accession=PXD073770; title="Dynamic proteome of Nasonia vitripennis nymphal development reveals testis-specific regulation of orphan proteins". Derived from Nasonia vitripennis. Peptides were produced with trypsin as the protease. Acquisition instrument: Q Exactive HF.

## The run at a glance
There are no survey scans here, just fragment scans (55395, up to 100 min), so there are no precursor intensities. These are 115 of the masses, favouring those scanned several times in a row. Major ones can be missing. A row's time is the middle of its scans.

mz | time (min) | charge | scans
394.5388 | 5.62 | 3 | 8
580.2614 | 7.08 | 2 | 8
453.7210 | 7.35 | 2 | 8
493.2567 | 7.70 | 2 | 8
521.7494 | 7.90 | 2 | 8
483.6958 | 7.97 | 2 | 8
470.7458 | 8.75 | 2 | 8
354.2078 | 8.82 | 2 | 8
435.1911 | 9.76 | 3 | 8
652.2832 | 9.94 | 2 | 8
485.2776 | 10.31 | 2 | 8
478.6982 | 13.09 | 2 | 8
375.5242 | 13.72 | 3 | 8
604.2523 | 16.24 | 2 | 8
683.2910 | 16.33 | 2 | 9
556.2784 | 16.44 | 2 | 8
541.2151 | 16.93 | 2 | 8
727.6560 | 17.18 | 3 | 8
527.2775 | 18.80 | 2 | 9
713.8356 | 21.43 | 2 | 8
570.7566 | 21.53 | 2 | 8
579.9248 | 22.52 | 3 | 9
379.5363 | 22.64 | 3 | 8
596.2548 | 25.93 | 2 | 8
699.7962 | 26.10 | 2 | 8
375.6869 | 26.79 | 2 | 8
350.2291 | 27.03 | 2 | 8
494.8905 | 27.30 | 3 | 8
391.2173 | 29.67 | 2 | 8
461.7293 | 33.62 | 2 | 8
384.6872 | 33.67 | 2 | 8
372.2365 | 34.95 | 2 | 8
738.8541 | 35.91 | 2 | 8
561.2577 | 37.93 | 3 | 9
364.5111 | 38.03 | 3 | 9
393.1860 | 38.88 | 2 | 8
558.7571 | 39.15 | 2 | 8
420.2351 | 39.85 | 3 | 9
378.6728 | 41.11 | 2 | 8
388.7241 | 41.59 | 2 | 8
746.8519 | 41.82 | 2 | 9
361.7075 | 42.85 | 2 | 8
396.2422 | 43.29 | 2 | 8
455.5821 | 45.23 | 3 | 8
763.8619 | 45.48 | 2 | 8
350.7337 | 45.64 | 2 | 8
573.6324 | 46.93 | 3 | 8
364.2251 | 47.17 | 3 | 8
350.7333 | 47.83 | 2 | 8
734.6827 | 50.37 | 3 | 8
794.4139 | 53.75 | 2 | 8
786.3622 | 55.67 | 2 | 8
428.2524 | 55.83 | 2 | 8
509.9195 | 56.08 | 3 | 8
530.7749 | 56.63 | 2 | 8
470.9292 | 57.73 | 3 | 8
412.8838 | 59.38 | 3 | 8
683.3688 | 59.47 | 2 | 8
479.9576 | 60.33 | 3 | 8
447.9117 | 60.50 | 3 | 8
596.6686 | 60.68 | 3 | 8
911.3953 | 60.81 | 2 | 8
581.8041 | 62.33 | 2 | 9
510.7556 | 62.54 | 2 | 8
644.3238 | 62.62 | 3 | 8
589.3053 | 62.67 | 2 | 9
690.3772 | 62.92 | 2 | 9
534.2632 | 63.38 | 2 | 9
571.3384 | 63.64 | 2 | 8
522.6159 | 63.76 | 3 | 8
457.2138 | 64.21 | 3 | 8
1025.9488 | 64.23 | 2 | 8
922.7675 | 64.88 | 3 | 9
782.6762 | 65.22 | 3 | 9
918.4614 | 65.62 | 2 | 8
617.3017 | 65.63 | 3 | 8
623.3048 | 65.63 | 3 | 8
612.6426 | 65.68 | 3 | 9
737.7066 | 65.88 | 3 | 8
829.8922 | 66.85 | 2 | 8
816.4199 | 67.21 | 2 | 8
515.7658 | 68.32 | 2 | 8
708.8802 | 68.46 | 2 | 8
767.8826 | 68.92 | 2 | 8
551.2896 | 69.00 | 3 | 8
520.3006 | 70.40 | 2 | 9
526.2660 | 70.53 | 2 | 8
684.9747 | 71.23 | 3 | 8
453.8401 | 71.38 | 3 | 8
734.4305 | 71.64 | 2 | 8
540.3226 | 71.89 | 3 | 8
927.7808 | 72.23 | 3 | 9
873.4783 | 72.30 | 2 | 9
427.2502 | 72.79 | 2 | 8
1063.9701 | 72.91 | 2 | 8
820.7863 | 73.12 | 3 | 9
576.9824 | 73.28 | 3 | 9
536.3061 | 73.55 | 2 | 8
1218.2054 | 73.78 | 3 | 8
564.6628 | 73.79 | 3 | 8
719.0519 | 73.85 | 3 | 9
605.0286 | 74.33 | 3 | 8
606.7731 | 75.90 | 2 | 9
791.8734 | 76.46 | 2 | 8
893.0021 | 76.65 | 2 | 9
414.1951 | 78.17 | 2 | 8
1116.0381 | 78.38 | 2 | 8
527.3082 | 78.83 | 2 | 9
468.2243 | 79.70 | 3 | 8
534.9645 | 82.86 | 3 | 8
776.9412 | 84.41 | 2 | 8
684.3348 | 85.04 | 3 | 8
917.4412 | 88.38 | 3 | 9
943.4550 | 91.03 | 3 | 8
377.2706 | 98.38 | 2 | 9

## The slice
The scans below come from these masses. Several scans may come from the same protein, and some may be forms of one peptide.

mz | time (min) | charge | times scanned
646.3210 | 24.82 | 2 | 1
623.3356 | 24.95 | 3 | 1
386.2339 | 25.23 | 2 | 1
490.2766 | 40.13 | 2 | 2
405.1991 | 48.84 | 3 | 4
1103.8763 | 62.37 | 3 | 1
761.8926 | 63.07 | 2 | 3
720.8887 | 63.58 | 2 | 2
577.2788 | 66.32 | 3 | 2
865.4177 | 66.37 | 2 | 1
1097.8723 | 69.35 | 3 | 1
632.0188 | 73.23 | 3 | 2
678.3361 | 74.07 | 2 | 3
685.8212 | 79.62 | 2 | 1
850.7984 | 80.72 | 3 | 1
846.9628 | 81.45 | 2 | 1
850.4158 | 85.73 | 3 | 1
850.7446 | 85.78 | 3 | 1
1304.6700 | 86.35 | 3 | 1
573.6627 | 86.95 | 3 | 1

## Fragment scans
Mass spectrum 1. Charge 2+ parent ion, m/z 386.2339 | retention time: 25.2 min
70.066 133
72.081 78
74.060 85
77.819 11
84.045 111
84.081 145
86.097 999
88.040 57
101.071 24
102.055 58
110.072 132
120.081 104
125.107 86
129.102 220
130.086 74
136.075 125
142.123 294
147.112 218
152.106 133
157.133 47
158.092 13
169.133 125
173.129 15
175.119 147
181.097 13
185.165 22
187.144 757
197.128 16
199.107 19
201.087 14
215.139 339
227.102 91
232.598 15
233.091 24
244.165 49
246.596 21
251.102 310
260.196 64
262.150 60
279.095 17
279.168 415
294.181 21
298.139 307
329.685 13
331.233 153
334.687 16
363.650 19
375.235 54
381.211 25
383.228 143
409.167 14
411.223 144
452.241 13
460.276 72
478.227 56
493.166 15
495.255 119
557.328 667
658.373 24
Leading candidate: LTPEAIK 98%
From: Eukaryotic translation initiation factor 3 subunit H (100120190, A0A7M7LLN4)
Assigned peaks: imm(P) 70.066; imm(T) 74.060; imm(E-H2O) 84.045; imm(K-NH3) 84.081; imm(L/I) 86.097; imm(E) 102.055; y1-H2O 129.102; y1-NH3 130.086; y1 147.112; TP-H2O internal 181.097; a2 187.144; b2-H2O 197.128; TP internal 199.107; EA internal 201.087; b2 215.139; PE internal 227.102; y2 260.196; y5++ 279.168; b3-H2O 294.181; PEA internal 298.139; y3 331.233; PEAI internal 411.223; y4 460.276; y5 557.328; y6 658.373

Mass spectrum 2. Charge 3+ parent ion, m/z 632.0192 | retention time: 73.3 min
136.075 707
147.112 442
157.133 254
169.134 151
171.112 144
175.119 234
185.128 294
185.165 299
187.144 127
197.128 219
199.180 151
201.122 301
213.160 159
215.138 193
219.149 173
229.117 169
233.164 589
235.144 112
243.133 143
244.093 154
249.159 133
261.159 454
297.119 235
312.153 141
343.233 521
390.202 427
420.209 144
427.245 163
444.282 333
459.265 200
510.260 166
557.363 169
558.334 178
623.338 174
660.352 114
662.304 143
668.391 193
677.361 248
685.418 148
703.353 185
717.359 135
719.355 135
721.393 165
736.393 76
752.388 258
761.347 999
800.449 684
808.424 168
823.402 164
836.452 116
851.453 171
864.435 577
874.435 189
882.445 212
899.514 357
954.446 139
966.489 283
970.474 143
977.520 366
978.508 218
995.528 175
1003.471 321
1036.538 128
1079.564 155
Leading candidate: EGQILHGFIVDQITPVK 99%
From: Presequence protease, mitochondrial (A0A7M7PZH9)
Assigned peaks: y1 147.112; b3-H2O 297.119; y3 343.233; y4 444.282; y5 557.363; y6-NH3 668.391; y6 685.418; b7-H2O 717.359; y7 800.449; b8-H2O 864.435; b8 882.445; y8 899.514; b9-H2O 977.520; b9-NH3 978.508; b9 995.528

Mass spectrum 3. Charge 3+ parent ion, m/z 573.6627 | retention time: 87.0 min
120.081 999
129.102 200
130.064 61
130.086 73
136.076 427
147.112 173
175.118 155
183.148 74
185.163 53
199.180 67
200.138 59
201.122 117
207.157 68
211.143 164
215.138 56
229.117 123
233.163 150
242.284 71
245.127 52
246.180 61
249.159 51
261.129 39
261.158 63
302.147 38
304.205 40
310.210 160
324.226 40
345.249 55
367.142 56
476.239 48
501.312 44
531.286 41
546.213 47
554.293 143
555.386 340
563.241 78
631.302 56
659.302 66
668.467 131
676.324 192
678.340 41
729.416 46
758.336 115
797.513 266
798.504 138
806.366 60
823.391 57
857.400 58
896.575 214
Leading candidate: VGYENLFVELPIVVK 99%
From: Eukaryotic translation initiation factor 3 subunit H (100120190, A0A7M7LLN4)
Assigned peaks: imm(F) 120.081; a2 129.102; y1-NH3 130.086; imm(Y) 136.076; y1 147.112; LP-CO internal 183.148; VE-CO internal 201.122; LP internal 211.143; VE internal 229.117; LF-CO internal 233.163; y2 246.180; LF internal 261.158; b3-H2O 302.147; PIV internal 310.210; LPI internal 324.226; y3 345.249; b5-NH3 546.213; y5 555.386; b5 563.241; b6-NH3 659.302; y6 668.467; b6 676.324; y7 797.513; b7-NH3 806.366; b7 823.391; y8 896.575

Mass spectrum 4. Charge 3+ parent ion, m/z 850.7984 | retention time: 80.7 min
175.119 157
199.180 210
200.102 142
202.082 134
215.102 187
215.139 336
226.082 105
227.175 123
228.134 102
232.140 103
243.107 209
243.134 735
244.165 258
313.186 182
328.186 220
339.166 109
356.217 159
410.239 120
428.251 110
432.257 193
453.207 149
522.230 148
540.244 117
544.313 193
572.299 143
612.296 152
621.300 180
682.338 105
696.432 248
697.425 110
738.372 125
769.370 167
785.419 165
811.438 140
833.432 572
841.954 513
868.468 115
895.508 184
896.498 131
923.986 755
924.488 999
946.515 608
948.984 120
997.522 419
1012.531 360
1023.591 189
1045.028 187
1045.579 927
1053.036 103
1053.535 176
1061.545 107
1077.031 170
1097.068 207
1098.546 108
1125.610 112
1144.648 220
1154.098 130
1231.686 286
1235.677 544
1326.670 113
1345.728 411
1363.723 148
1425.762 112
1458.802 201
Leading candidate: LLNSILPSHTYSVISGGDPLEIPK 90%
From: Presequence protease, mitochondrial (A0A7M7PZH9)
Assigned peaks: a2 199.180; SGG internal 202.082; b2 227.175; y2 244.165; LEI internal 356.217; b4-H2O 410.239; b4 428.251; y6 696.432; b16-NH3++ 833.432; b16++ 841.954; y8 868.468; y18++ 948.984; y10 1012.531; y21-NH3++ 1097.068; y11 1125.610; b22++ 1154.098; b13 1425.762
Probable second peptide in the scan: QNLNSVVIC[Carbamidomethyl]LQSLGR (2+, m/z 850.96): y1 175.119; y2 232.140; b2 243.107; y4 432.257; y8 946.515; y9 1045.579; y10 1144.648; y11 1231.686; y12 1345.728; y13 1458.802

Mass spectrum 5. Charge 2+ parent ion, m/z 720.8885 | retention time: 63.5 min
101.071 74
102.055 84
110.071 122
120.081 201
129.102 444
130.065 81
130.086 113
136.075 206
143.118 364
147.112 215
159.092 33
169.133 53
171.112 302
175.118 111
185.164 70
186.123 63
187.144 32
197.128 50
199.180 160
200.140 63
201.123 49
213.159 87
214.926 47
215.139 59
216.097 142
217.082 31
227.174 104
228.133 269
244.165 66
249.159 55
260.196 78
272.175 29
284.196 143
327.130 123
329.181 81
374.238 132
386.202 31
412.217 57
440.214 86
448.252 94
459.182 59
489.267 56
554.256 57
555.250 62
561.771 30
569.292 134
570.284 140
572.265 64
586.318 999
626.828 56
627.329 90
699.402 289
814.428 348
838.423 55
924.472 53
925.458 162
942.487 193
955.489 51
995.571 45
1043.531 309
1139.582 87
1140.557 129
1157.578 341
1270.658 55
Leading candidate: GIINTQDLPDNLK 99%
From: Presequence protease, mitochondrial (A0A7M7PZH9)
Assigned peaks: imm(Q) 101.071; y1-H2O 129.102; y1-NH3 130.086; a2 143.118; y1 147.112; b2 171.112; II-CO internal 199.180; IN-CO internal 200.140; NT internal 216.097; II internal 227.174; IN internal 228.133; y2 260.196; b3 284.196; PDN internal 327.130; INT internal 329.181; y3 374.238; LPDN internal 440.214; NTQD internal 459.182; y4 489.267; y5-NH3 569.292; y10-H2O++ 570.284; y5 586.318; y11-H2O++ 626.828; y6 699.402; y7 814.428; b8-NH3 838.423; y8-H2O 924.472; y8-NH3 925.458; y8 942.487; y9 1043.531; y10-NH3 1140.557; y10 1157.578; y11 1270.658

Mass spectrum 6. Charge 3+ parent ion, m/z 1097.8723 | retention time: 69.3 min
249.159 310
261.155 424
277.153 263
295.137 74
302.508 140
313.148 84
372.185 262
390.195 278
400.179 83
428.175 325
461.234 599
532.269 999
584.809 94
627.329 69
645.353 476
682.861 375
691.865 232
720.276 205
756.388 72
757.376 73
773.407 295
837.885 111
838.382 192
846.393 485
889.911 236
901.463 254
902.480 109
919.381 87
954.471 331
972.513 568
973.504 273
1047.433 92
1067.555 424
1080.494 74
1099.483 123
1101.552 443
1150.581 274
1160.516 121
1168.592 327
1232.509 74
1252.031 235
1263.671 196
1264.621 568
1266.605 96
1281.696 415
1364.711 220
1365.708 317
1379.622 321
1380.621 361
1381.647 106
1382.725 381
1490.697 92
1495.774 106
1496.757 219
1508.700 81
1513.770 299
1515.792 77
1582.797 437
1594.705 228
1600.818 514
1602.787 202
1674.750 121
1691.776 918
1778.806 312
Leading candidate: YLLQNGHQLTLTMSPSQDYEAQQIAAENK 99%
From: Presequence protease, mitochondrial (A0A7M7PZH9)
Assigned peaks: a2 249.159; y2 261.155; b2 277.153; PSQ-H2O internal 295.137; PSQ internal 313.148; y3-H2O 372.185; y3 390.195; SPSQ internal 400.179; PSQD internal 428.175; y4 461.234; y5 532.269; b10++ 584.809; y6-H2O 627.329; y6 645.353; b12-H2O++ 682.861; b12++ 691.865; PSQDYE internal 720.276; y7-NH3 756.388; b13++ 757.376; y7 773.407; y15-NH3++ 837.885; y15-NH3++ iso1 838.382; y15++ 846.393; y16++ 889.911; y8 901.463; b8 954.471; y9 972.513; b9 1067.555; y10 1101.552; b10-H2O 1150.581; b10 1168.592; b11-H2O 1263.671; y11 1264.621; b11 1281.696; b12-H2O 1364.711; b12-NH3 1365.708; y12 1379.622; y12 iso1 1380.621; b12 1382.725; y13-NH3 1490.697; b13-H2O 1495.774; b13-NH3 1496.757; b13 1513.770; b14-H2O 1582.797; y14 1594.705; b14 1600.818; y15-NH3 1674.750; y15 1691.776; y16 1778.806

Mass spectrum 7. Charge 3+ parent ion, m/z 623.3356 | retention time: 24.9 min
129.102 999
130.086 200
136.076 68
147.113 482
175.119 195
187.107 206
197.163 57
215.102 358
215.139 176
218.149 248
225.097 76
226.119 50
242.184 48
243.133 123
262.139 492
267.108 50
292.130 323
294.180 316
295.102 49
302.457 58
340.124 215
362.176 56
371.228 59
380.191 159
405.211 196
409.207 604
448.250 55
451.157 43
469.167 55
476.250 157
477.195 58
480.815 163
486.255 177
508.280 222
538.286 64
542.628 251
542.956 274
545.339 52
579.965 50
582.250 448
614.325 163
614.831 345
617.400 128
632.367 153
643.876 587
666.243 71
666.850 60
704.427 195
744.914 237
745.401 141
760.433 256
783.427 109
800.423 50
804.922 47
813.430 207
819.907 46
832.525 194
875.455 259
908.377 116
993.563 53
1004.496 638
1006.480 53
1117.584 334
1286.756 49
Leading candidate: IEHSDPNDKKSPIIFK 99%
From: Presequence protease, mitochondrial (A0A7M7PZH9)
Assigned peaks: y1-H2O 129.102; y1-NH3 130.086; y1 147.113; a2 215.139; b2 243.133; y2 294.180; HSD internal 340.124; b3-H2O 362.176; b3 380.191; EHSD internal 469.167; y8++ 480.815; y14+++ 542.628; b5 582.250; y5 617.400; y11++ 643.876; y6 704.427; y13++ 744.914; y14-NH3++ 804.922; y14++ 813.430; y7 832.525; b8 908.377; y11 1286.756

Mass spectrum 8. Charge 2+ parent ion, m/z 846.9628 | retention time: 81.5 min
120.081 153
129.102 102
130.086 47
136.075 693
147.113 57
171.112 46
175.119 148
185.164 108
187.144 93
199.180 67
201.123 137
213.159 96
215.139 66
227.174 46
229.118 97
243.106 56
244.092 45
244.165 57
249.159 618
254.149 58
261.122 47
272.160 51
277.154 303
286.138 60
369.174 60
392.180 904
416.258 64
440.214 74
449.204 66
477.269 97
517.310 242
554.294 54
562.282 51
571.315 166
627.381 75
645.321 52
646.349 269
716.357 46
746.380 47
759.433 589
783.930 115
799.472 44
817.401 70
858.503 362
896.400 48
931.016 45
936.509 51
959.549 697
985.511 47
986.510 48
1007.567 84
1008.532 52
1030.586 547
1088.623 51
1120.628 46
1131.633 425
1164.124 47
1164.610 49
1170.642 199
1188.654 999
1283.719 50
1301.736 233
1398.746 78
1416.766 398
Leading candidate: YLDLGTATVLETQLR 99%
From: Eukaryotic translation initiation factor 3 subunit H (100120190, A0A7M7LLN4)
Assigned peaks: imm(Y) 136.075; LG internal 171.112; y1 175.119; VL-CO internal 185.164; TV internal 201.123; VL internal 213.159; LD internal 229.118; a2 249.159; LGT-H2O internal 254.149; LGT internal 272.160; b2 277.154; DLG internal 286.138; b3 392.180; y3 416.258; y4 517.310; b5 562.282; b6-H2O 645.321; y5 646.349; b7-H2O 716.357; y6 759.433; b8-H2O 817.401; y7 858.503; y8 959.549; y9 1030.586; y10 1131.633; y11-H2O 1170.642; y11 1188.654; y12-H2O 1283.719; y12 1301.736; y13-H2O 1398.746; y13 1416.766

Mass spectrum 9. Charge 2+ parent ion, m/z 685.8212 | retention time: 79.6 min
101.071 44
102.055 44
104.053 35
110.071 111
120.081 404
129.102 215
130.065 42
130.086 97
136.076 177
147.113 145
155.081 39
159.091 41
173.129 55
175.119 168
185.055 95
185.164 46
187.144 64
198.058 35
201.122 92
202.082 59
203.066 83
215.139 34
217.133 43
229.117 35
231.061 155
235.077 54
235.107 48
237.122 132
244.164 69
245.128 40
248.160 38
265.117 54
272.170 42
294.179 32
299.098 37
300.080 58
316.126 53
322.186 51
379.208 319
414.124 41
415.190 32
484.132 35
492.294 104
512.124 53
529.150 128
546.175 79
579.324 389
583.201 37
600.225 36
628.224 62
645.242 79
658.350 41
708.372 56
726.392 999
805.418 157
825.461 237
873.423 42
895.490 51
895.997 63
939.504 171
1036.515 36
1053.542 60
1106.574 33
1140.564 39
Leading candidate: DDSNNVFSIGFR 99%
From: Presequence protease, mitochondrial (A0A7M7PZH9)
Assigned peaks: imm(F) 120.081; SI-CO internal 173.129; y1 175.119; SI internal 201.122; SN internal 202.082; a2 203.066; b2 231.061; FS internal 235.107; b3-H2O 300.080; SNN internal 316.126; y2 322.186; y3 379.208; b4-H2O 414.124; SNNV internal 415.190; y4 492.294; b5-NH3 529.150; b5 546.175; y5 579.324; b6-NH3 628.224; b6 645.242; y6-H2O 708.372; y6 726.392; y7 825.461; y8 939.504; y9-NH3 1036.515; y9 1053.542; y10 1140.564

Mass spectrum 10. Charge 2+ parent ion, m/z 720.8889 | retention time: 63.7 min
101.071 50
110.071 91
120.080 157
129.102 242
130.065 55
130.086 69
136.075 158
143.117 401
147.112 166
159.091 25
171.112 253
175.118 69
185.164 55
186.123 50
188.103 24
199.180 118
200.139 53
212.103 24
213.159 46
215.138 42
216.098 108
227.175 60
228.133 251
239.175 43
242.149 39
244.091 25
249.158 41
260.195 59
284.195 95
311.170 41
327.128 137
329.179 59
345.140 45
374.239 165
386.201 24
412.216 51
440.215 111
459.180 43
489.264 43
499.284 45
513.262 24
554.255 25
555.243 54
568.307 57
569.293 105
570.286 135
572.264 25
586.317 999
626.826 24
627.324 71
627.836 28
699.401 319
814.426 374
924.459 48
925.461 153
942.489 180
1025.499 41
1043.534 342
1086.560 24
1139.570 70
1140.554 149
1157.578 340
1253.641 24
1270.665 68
Same precursor as scan 5 and at about the same time. The peaks in common include that scan's y4, y5, y6, y7, y8, y9, y10 and y11.
Leading candidate: GIINTQDLPDNLK 99%
From: Presequence protease, mitochondrial (A0A7M7PZH9)
Assigned peaks: imm(Q) 101.071; y1-H2O 129.102; y1-NH3 130.086; a2 143.117; y1 147.112; b2 171.112; NT-CO internal 188.103; II-CO internal 199.180; IN-CO internal 200.139; NT internal 216.098; II internal 227.175; IN internal 228.133; QD internal 244.091; y2 260.195; b3 284.195; INT-H2O internal 311.170; PDN internal 327.128; INT internal 329.179; TQD internal 345.140; y3 374.239; LPDN internal 440.215; NTQD internal 459.180; y4 489.264; b5 499.284; y9-H2O++ 513.262; y5-H2O 568.307; y5-NH3 569.293; y10-H2O++ 570.286; y5 586.317; y11-H2O++ 626.826; y11-NH3++ 627.324; y6 699.401; y7 814.426; y8-NH3 925.461; y8 942.489; y9 1043.534; y10-H2O 1139.570; y10-NH3 1140.554; y10 1157.578; y11-NH3 1253.641; y11 1270.665

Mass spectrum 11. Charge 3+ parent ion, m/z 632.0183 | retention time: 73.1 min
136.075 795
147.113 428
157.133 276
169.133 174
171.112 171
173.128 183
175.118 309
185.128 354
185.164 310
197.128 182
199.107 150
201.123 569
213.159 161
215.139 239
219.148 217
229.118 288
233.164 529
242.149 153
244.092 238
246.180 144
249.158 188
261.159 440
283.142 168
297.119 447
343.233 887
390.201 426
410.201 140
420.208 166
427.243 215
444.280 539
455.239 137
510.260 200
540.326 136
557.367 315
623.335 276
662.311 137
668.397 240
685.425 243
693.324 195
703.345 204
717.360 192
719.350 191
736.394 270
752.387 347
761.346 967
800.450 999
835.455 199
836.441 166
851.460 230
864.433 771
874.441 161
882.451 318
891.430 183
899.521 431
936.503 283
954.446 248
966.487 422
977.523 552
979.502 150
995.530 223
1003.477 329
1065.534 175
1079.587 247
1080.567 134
Same precursor as scan 2 and at about the same time. Shared peaks include that scan's b9, y1, y3, y4, y5, y6, y7 and y8.
Leading candidate: EGQILHGFIVDQITPVK 99%
From: Presequence protease, mitochondrial (A0A7M7PZH9)
Assigned peaks: y1 147.113; y2 246.180; b3-H2O 297.119; y3 343.233; b4-H2O 410.201; y4 444.280; LHGF internal 455.239; y5 557.367; y6-NH3 668.397; y6 685.425; b7-H2O 717.360; y7 800.450; b8-H2O 864.433; b8 882.451; y8 899.521; b9-H2O 977.523; b9 995.530

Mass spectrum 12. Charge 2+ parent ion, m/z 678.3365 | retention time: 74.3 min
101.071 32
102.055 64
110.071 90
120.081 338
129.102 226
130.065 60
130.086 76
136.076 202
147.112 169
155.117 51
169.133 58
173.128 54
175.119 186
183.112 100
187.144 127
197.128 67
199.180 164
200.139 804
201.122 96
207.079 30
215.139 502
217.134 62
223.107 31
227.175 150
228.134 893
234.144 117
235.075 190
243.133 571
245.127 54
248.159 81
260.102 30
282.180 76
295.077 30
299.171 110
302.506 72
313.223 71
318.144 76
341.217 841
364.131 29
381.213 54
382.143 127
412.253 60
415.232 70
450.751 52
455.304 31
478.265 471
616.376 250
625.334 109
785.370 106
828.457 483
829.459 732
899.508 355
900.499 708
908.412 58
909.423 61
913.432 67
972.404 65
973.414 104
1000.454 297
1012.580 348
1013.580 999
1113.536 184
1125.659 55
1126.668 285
Leading candidate: LEITNC[Carbamidomethyl]FPFSK 99%
From: Eukaryotic translation initiation factor 3 subunit H (100120190, A0A7M7LLN4)
Assigned peaks: imm(E) 102.055; imm(F) 120.081; y1-H2O 129.102; y1-NH3 130.086; y1 147.112; a2 215.139; y2 234.144; b2 243.133; y3 381.213; y4 478.265; y5 625.334; y6 785.370; y8 1000.454; y9 1113.536

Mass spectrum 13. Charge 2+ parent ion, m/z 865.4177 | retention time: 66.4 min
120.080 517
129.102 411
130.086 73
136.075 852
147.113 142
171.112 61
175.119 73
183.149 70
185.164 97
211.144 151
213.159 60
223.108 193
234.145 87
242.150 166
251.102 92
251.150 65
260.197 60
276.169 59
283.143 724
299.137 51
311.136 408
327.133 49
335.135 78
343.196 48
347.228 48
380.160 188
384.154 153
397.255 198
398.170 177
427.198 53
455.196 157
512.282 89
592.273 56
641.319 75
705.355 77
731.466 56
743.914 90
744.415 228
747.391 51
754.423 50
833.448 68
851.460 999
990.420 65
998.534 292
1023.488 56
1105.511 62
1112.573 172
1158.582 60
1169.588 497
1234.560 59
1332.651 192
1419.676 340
Leading candidate: FYSYGNFPLEDHLK 99%
From: Presequence protease, mitochondrial (A0A7M7PZH9)
Assigned peaks: imm(F) 120.080; y1-H2O 129.102; y1-NH3 130.086; imm(Y) 136.075; y1 147.113; PL-CO internal 183.149; PL internal 211.144; YS-CO internal 223.108; YS internal 251.102; HL internal 251.150; y2 260.197; a2 283.143; b2 311.136; YGN internal 335.135; b3-H2O 380.160; y3 397.255; b3 398.170; y4 512.282; PLEDH internal 592.273; y5 641.319; PLEDHL internal 705.355; y7-H2O 833.448; y7 851.460; y8 998.534; y9 1112.573; y10 1169.588; y11 1332.651; y12 1419.676

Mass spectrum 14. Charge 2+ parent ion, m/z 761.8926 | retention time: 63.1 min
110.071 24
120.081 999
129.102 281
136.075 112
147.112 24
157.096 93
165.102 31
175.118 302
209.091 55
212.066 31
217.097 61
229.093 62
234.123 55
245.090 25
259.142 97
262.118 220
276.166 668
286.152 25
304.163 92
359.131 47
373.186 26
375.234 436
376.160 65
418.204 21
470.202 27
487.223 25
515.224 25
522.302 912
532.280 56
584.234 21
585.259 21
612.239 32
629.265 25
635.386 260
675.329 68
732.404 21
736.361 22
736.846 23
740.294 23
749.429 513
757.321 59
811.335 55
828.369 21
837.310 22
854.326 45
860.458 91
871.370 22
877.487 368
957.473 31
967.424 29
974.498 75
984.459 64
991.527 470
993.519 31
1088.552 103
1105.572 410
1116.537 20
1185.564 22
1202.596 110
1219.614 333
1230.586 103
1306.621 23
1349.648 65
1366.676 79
Leading candidate: GVFNNNQNIFVTR 99%
From: Presequence protease, mitochondrial (A0A7M7PZH9)
Assigned peaks: imm(F) 120.081; a2 129.102; b2 157.096; y1 175.118; NN internal 229.093; FN-CO internal 234.123; y2-NH3 259.142; FN internal 262.118; y2 276.166; b3-H2O 286.152; b3 304.163; y3 375.234; FNN internal 376.160; b4 418.204; b5-NH3 515.224; y4 522.302; b6-NH3 629.265; y5 635.386; y11-NH3++ 675.329; y6-NH3 732.404; y6 749.429; b7-NH3 757.321; y7-NH3 860.458; b8-NH3 871.370; y7 877.487; y8-NH3 974.498; b9-NH3 984.459; y8 991.527; y9-NH3 1088.552; y9 1105.572; y10-NH3 1202.596; y10 1219.614; b11-NH3 1230.586; y11-NH3 1349.648; y11 1366.676

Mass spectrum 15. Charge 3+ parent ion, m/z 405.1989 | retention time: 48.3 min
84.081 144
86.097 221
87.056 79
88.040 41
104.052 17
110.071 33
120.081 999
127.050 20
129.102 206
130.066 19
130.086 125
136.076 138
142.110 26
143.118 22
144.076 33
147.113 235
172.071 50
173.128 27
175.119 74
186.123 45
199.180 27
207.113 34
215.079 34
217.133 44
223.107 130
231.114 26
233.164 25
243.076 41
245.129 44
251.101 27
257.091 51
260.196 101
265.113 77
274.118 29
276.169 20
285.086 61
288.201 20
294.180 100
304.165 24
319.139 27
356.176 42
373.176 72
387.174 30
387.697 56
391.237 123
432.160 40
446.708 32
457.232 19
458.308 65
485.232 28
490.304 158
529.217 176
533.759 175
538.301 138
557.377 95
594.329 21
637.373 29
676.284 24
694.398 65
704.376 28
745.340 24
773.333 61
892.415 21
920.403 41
Leading candidate: FPC[Carbamidomethyl]RDPFFK 99%
From: Presequence protease, mitochondrial (A0A7M7PZH9)
Assigned peaks: imm(K-NH3) 84.081; imm(D) 88.040; imm(F) 120.081; y1-H2O 129.102; y1-NH3 130.086; y1 147.113; a2 217.133; b2 245.129; y2-H2O 276.169; y2 294.180; y8+++ 356.176; b6++ 387.174; y7++ 485.232; PC[Carbamidomethyl]RD internal 529.217; y8++ 533.759; y4 538.301; b5 676.284; a6 745.340; b6 773.333; a7 892.415; b7 920.403

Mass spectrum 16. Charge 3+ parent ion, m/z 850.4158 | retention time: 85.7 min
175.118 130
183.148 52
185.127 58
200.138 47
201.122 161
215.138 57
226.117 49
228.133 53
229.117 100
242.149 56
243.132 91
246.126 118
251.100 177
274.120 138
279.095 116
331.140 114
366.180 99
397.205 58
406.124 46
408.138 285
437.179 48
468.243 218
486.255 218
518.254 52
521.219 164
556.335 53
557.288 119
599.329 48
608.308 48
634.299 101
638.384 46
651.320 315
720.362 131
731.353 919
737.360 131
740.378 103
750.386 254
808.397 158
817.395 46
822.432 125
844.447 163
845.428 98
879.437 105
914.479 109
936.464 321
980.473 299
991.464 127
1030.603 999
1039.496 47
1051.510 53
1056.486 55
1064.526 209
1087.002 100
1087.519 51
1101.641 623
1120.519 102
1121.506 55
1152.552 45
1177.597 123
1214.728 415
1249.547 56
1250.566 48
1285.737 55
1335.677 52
Leading candidate: NSPLTNIVMSELEEM[Oxidation]IPEEAGTK selected as M+1 90%
From: Eukaryotic translation initiation factor 3 subunit H (100120190, A0A7M7LLN4)
Assigned peaks: y7++ 366.180; y6 634.299; y7 731.353; b7 740.378; b8-NH3 822.432; y8 844.447; y9 991.464; y10 1120.519; y11 1249.547

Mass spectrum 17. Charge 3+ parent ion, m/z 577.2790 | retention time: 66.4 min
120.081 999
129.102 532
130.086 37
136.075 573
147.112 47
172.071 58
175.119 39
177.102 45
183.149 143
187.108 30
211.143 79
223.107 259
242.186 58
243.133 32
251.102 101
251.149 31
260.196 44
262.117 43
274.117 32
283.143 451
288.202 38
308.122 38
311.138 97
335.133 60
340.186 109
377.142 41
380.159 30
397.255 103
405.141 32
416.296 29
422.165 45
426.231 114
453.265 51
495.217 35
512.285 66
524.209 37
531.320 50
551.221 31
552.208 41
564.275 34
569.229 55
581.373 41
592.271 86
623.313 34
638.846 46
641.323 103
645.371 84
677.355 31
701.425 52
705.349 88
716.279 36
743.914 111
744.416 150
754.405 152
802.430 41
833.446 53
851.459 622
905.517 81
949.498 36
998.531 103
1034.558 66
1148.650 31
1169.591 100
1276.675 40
Same neutral mass as scan 13, in a different charge state and at about the same time. Shared peaks include scan 13's y1, y2, y3, y4, y5, y7, y8 and y10.
Leading candidate: FYSYGNFPLEDHLK 99%
From: Presequence protease, mitochondrial (A0A7M7PZH9)
Assigned peaks: imm(F) 120.081; y1-H2O 129.102; y1-NH3 130.086; imm(Y) 136.075; y1 147.112; GN internal 172.071; PL-CO internal 183.149; PL internal 211.143; YS-CO internal 223.107; y2-H2O 242.186; LE internal 243.133; YS internal 251.102; HL internal 251.149; y2 260.196; NF internal 262.117; a2 283.143; SYG internal 308.122; b2 311.138; YGN internal 335.133; PLE internal 340.186; b3-H2O 380.159; y3 397.255; SYGN internal 422.165; y7++ 426.231; LEDH internal 495.217; y4 512.285; PLEDH internal 592.271; y5-H2O 623.313; y5 641.323; y6 754.405; y7-H2O 833.446; y7 851.459; y8 998.531; y10 1169.591

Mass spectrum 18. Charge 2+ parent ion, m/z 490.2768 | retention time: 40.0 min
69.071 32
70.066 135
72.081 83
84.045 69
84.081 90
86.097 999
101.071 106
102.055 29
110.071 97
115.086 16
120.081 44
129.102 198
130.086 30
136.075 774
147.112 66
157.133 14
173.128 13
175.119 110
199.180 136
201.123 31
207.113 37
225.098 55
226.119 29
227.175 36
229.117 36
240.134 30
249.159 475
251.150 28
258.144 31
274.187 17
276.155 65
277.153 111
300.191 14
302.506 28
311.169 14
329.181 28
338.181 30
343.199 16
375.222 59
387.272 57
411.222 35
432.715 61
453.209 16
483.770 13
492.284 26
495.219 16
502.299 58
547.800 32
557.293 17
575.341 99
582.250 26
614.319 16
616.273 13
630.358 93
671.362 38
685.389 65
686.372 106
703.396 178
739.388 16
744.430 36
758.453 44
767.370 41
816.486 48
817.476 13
Leading candidate: YLQSLVEK 99%
From: Presequence protease, mitochondrial (A0A7M7PZH9)
Assigned peaks: imm(V) 72.081; imm(E-H2O) 84.045; imm(K-NH3) 84.081; imm(L/I) 86.097; imm(Q) 101.071; imm(E) 102.055; y1-H2O 129.102; y1-NH3 130.086; imm(Y) 136.075; y1 147.112; SL-CO internal 173.128; SL internal 201.123; VE internal 229.117; a2 249.159; y2-H2O 258.144; y2 276.155; b2 277.153; SLV internal 300.191; LQS-H2O internal 311.169; LQS internal 329.181; y6-H2O++ 343.199; y3 375.222; y5 575.341; y6-H2O 685.389; y6-NH3 686.372; y6 703.396; y7 816.486

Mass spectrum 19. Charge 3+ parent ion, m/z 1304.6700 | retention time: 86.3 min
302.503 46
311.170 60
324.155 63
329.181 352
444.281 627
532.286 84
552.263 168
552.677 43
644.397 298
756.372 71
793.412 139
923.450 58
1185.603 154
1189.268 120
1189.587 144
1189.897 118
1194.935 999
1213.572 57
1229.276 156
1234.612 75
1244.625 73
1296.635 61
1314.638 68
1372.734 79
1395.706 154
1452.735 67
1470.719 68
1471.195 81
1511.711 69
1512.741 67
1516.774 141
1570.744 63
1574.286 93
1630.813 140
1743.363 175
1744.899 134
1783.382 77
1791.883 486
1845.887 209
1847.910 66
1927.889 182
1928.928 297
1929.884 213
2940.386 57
Leading candidate: NLTPPELDQIYEQGQILLSEQEKEENIDSLPSLK selected as M+1 90%
From: Presequence protease, mitochondrial (A0A7M7PZH9)
Assigned peaks: b3-H2O 311.170; PPE internal 324.155; b3 329.181; y4 444.281; PPELD internal 552.263; y6 644.397; y16++ 923.450; y21++ 1185.603; y31+++ 1194.935; y11 1244.625; y12 1372.734; y24++ 1395.706; b26-NH3++ 1511.711; y30++ 1743.363; y31-NH3++ 1783.382; y31++ 1791.883; y16 1845.887

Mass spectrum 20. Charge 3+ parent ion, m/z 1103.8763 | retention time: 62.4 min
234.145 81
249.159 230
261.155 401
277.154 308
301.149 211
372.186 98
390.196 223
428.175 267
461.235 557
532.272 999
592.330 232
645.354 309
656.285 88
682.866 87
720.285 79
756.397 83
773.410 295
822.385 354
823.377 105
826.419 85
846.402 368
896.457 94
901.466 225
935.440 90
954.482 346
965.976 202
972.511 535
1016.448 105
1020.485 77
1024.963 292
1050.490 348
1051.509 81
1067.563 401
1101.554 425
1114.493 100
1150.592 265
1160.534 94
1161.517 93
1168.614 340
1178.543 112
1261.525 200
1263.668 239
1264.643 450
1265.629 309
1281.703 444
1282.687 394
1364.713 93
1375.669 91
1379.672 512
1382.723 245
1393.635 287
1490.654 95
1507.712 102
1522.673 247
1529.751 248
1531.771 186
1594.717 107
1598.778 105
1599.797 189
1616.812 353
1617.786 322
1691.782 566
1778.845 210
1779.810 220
Leading candidate: YLLQNGHQLTLTM[Oxidation]SPSQDYEAQQIAAENK selected as M+2 99%
From: Presequence protease, mitochondrial (A0A7M7PZH9)
Assigned peaks: a2 249.159; y2 261.155; b2 277.154; y3-H2O 372.186; y3 390.196; PSQD internal 428.175; y4 461.235; y5 532.272; y6 645.354; b12-H2O++ 682.866; PSQDYE internal 720.285; y7-NH3 756.397; y7 773.410; b7 826.419; y15++ 846.402; y8 901.466; b8 954.482; y9 972.511; b9 1067.563; y10 1101.554; b10-H2O 1150.592; b10 1168.614; b11-H2O 1263.668; b11-NH3 1264.643; b11 1281.703; b12-H2O 1364.713; b24-H2O++ 1379.672; b12 1382.723; y13-NH3 1490.654; y13 1507.712; b13 1529.751; y14 1594.717; b14-H2O 1598.778; b14-NH3 1599.797; b14 1616.812; y15 1691.782; y16 1778.845

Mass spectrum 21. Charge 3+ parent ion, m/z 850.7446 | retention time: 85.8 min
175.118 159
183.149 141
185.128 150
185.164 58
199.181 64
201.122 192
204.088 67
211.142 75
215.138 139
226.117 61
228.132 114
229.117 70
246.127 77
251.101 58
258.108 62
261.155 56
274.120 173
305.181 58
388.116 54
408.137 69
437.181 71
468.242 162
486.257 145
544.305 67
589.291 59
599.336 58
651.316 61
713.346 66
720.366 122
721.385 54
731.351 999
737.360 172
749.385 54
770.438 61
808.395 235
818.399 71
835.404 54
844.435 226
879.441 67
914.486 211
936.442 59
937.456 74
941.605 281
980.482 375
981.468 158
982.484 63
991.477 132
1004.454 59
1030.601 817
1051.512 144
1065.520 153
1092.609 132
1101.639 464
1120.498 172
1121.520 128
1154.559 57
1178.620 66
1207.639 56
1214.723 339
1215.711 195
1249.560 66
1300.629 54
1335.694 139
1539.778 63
Leading candidate: NSPLTNIVMSELEEM[Oxidation]IPEEAGTK selected as M+2 70%; or NSPLTN[Deamidated]IVMSELEEM[Oxidation]IPEEAGTK selected as M+1 15%; or N[Deamidated]SPLTNIVMSELEEM[Oxidation]IPEEAGTK selected as M+1 5%
Deamidation and a 13C precursor both add about 1 Da.
From: Eukaryotic translation initiation factor 3 subunit H (100120190, A0A7M7LLN4)
Assigned peaks for the first candidate: y3 305.181; y7-H2O 713.346; y7 731.351; y8 844.435; y9 991.477; y10 1120.498; y11 1249.560

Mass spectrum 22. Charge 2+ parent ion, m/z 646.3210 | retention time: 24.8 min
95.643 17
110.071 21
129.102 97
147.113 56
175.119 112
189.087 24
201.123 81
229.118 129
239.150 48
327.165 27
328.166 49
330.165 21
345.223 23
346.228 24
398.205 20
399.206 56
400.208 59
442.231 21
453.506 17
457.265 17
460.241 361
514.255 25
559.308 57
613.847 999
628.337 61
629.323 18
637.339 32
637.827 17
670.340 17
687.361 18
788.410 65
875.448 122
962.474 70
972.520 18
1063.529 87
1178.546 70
Leading candidate: IDTSSTQVPSEK 99%
From: Presequence protease, mitochondrial (A0A7M7PZH9)
Assigned peaks: y1-H2O 129.102; y1 147.113; a2 201.123; b2 229.118; b3 330.165; y4-H2O 442.231; y4 460.241; y5 559.308; y6-NH3 670.340; y6 687.361; y7 788.410; y8 875.448; y9 962.474; y10 1063.529; y11 1178.546

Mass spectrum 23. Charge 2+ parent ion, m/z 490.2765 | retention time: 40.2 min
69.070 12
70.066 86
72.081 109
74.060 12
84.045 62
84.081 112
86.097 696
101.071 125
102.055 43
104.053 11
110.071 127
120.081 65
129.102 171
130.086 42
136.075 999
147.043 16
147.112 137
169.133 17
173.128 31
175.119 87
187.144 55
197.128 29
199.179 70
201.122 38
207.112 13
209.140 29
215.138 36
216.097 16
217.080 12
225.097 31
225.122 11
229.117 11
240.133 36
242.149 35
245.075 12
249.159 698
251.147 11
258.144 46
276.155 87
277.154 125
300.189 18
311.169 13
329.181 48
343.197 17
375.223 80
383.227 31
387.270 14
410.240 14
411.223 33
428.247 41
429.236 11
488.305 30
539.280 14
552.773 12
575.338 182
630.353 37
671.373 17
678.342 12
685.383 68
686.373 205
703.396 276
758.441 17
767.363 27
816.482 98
The same precursor as scan 18 and at about the same time. Recurring here: that scan's b2, y1, y2, y3, y5, y6 and y7.
Leading candidate: YLQSLVEK 99%
From: Presequence protease, mitochondrial (A0A7M7PZH9)
Assigned peaks: imm(V) 72.081; imm(E-H2O) 84.045; imm(K-NH3) 84.081; imm(L/I) 86.097; imm(Q) 101.071; imm(E) 102.055; y1-H2O 129.102; y1-NH3 130.086; imm(Y) 136.075; y1 147.112; SL-CO internal 173.128; SL internal 201.122; QS internal 216.097; VE internal 229.117; LQ internal 242.149; a2 249.159; y2-H2O 258.144; y2 276.155; b2 277.154; SLV internal 300.189; LQS-H2O internal 311.169; LQS internal 329.181; y6-H2O++ 343.197; y3 375.223; QSLV internal 428.247; SLVE internal 429.236; y4 488.305; y5 575.338; y6-H2O 685.383; y6-NH3 686.373; y6 703.396; y7 816.482

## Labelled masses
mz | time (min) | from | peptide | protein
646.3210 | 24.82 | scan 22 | IDTSSTQVPSEK | Presequence protease, mitochondrial (A0A7M7PZH9)
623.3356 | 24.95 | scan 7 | IEHSDPNDKKSPIIFK | Presequence protease, mitochondrial (A0A7M7PZH9)
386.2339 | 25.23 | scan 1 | LTPEAIK | Eukaryotic translation initiation factor 3 subunit H (A0A7M7LLN4)
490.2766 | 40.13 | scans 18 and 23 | YLQSLVEK | Presequence protease, mitochondrial (A0A7M7PZH9)
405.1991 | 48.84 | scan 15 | FPC[Carbamidomethyl]RDPFFK | Presequence protease, mitochondrial (A0A7M7PZH9)
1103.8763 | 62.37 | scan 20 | YLLQNGHQLTLTM[Oxidation]SPSQDYEAQQIAAENK selected as M+2 | Presequence protease, mitochondrial (A0A7M7PZH9)
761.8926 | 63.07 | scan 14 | GVFNNNQNIFVTR | Presequence protease, mitochondrial (A0A7M7PZH9)
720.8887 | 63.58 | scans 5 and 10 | GIINTQDLPDNLK | Presequence protease, mitochondrial (A0A7M7PZH9)
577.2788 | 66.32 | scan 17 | FYSYGNFPLEDHLK | Presequence protease, mitochondrial (A0A7M7PZH9)
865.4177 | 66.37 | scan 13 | FYSYGNFPLEDHLK | Presequence protease, mitochondrial (A0A7M7PZH9)
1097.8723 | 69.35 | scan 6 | YLLQNGHQLTLTMSPSQDYEAQQIAAENK | Presequence protease, mitochondrial (A0A7M7PZH9)
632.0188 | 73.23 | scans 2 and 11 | EGQILHGFIVDQITPVK | Presequence protease, mitochondrial (A0A7M7PZH9)
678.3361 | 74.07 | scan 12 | LEITNC[Carbamidomethyl]FPFSK | Eukaryotic translation initiation factor 3 subunit H (A0A7M7LLN4)
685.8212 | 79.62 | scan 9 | DDSNNVFSIGFR | Presequence protease, mitochondrial (A0A7M7PZH9)
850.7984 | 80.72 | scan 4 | LLNSILPSHTYSVISGGDPLEIPK | Presequence protease, mitochondrial (A0A7M7PZH9)
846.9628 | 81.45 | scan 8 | YLDLGTATVLETQLR | Eukaryotic translation initiation factor 3 subunit H (A0A7M7LLN4)
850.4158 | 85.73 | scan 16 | NSPLTNIVMSELEEM[Oxidation]IPEEAGTK selected as M+1 | Eukaryotic translation initiation factor 3 subunit H (A0A7M7LLN4)
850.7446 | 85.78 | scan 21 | NSPLTNIVMSELEEM[Oxidation]IPEEAGTK selected as M+2 (uncertain) | Eukaryotic translation initiation factor 3 subunit H (A0A7M7LLN4)
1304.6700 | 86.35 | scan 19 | NLTPPELDQIYEQGQILLSEQEKEENIDSLPSLK selected as M+1 | Presequence protease, mitochondrial (A0A7M7PZH9)
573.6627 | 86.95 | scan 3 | VGYENLFVELPIVVK | Eukaryotic translation initiation factor 3 subunit H (A0A7M7LLN4)

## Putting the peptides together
- Scans 1, 3, 8, 12, 16 and 21: 5 peptides of Eukaryotic translation initiation factor 3 subunit H (100120190, A0A7M7LLN4). These scans cover residues 58-68, 148-154 and 171-223 of its 337 residues.
- Scans 2, 4, 5, 6, 7, 9, 10, 11, 13, 14, 15, 17, 18, 19, 20, 22 and 23: 12 peptides of Presequence protease, mitochondrial (A0A7M7PZH9). These scans cover residues 52-68, 92-103, 127-135, 194-209, 218-254, 275-288, 301-312, 495-531, 539-572 and 610-622 of its 1035 residues.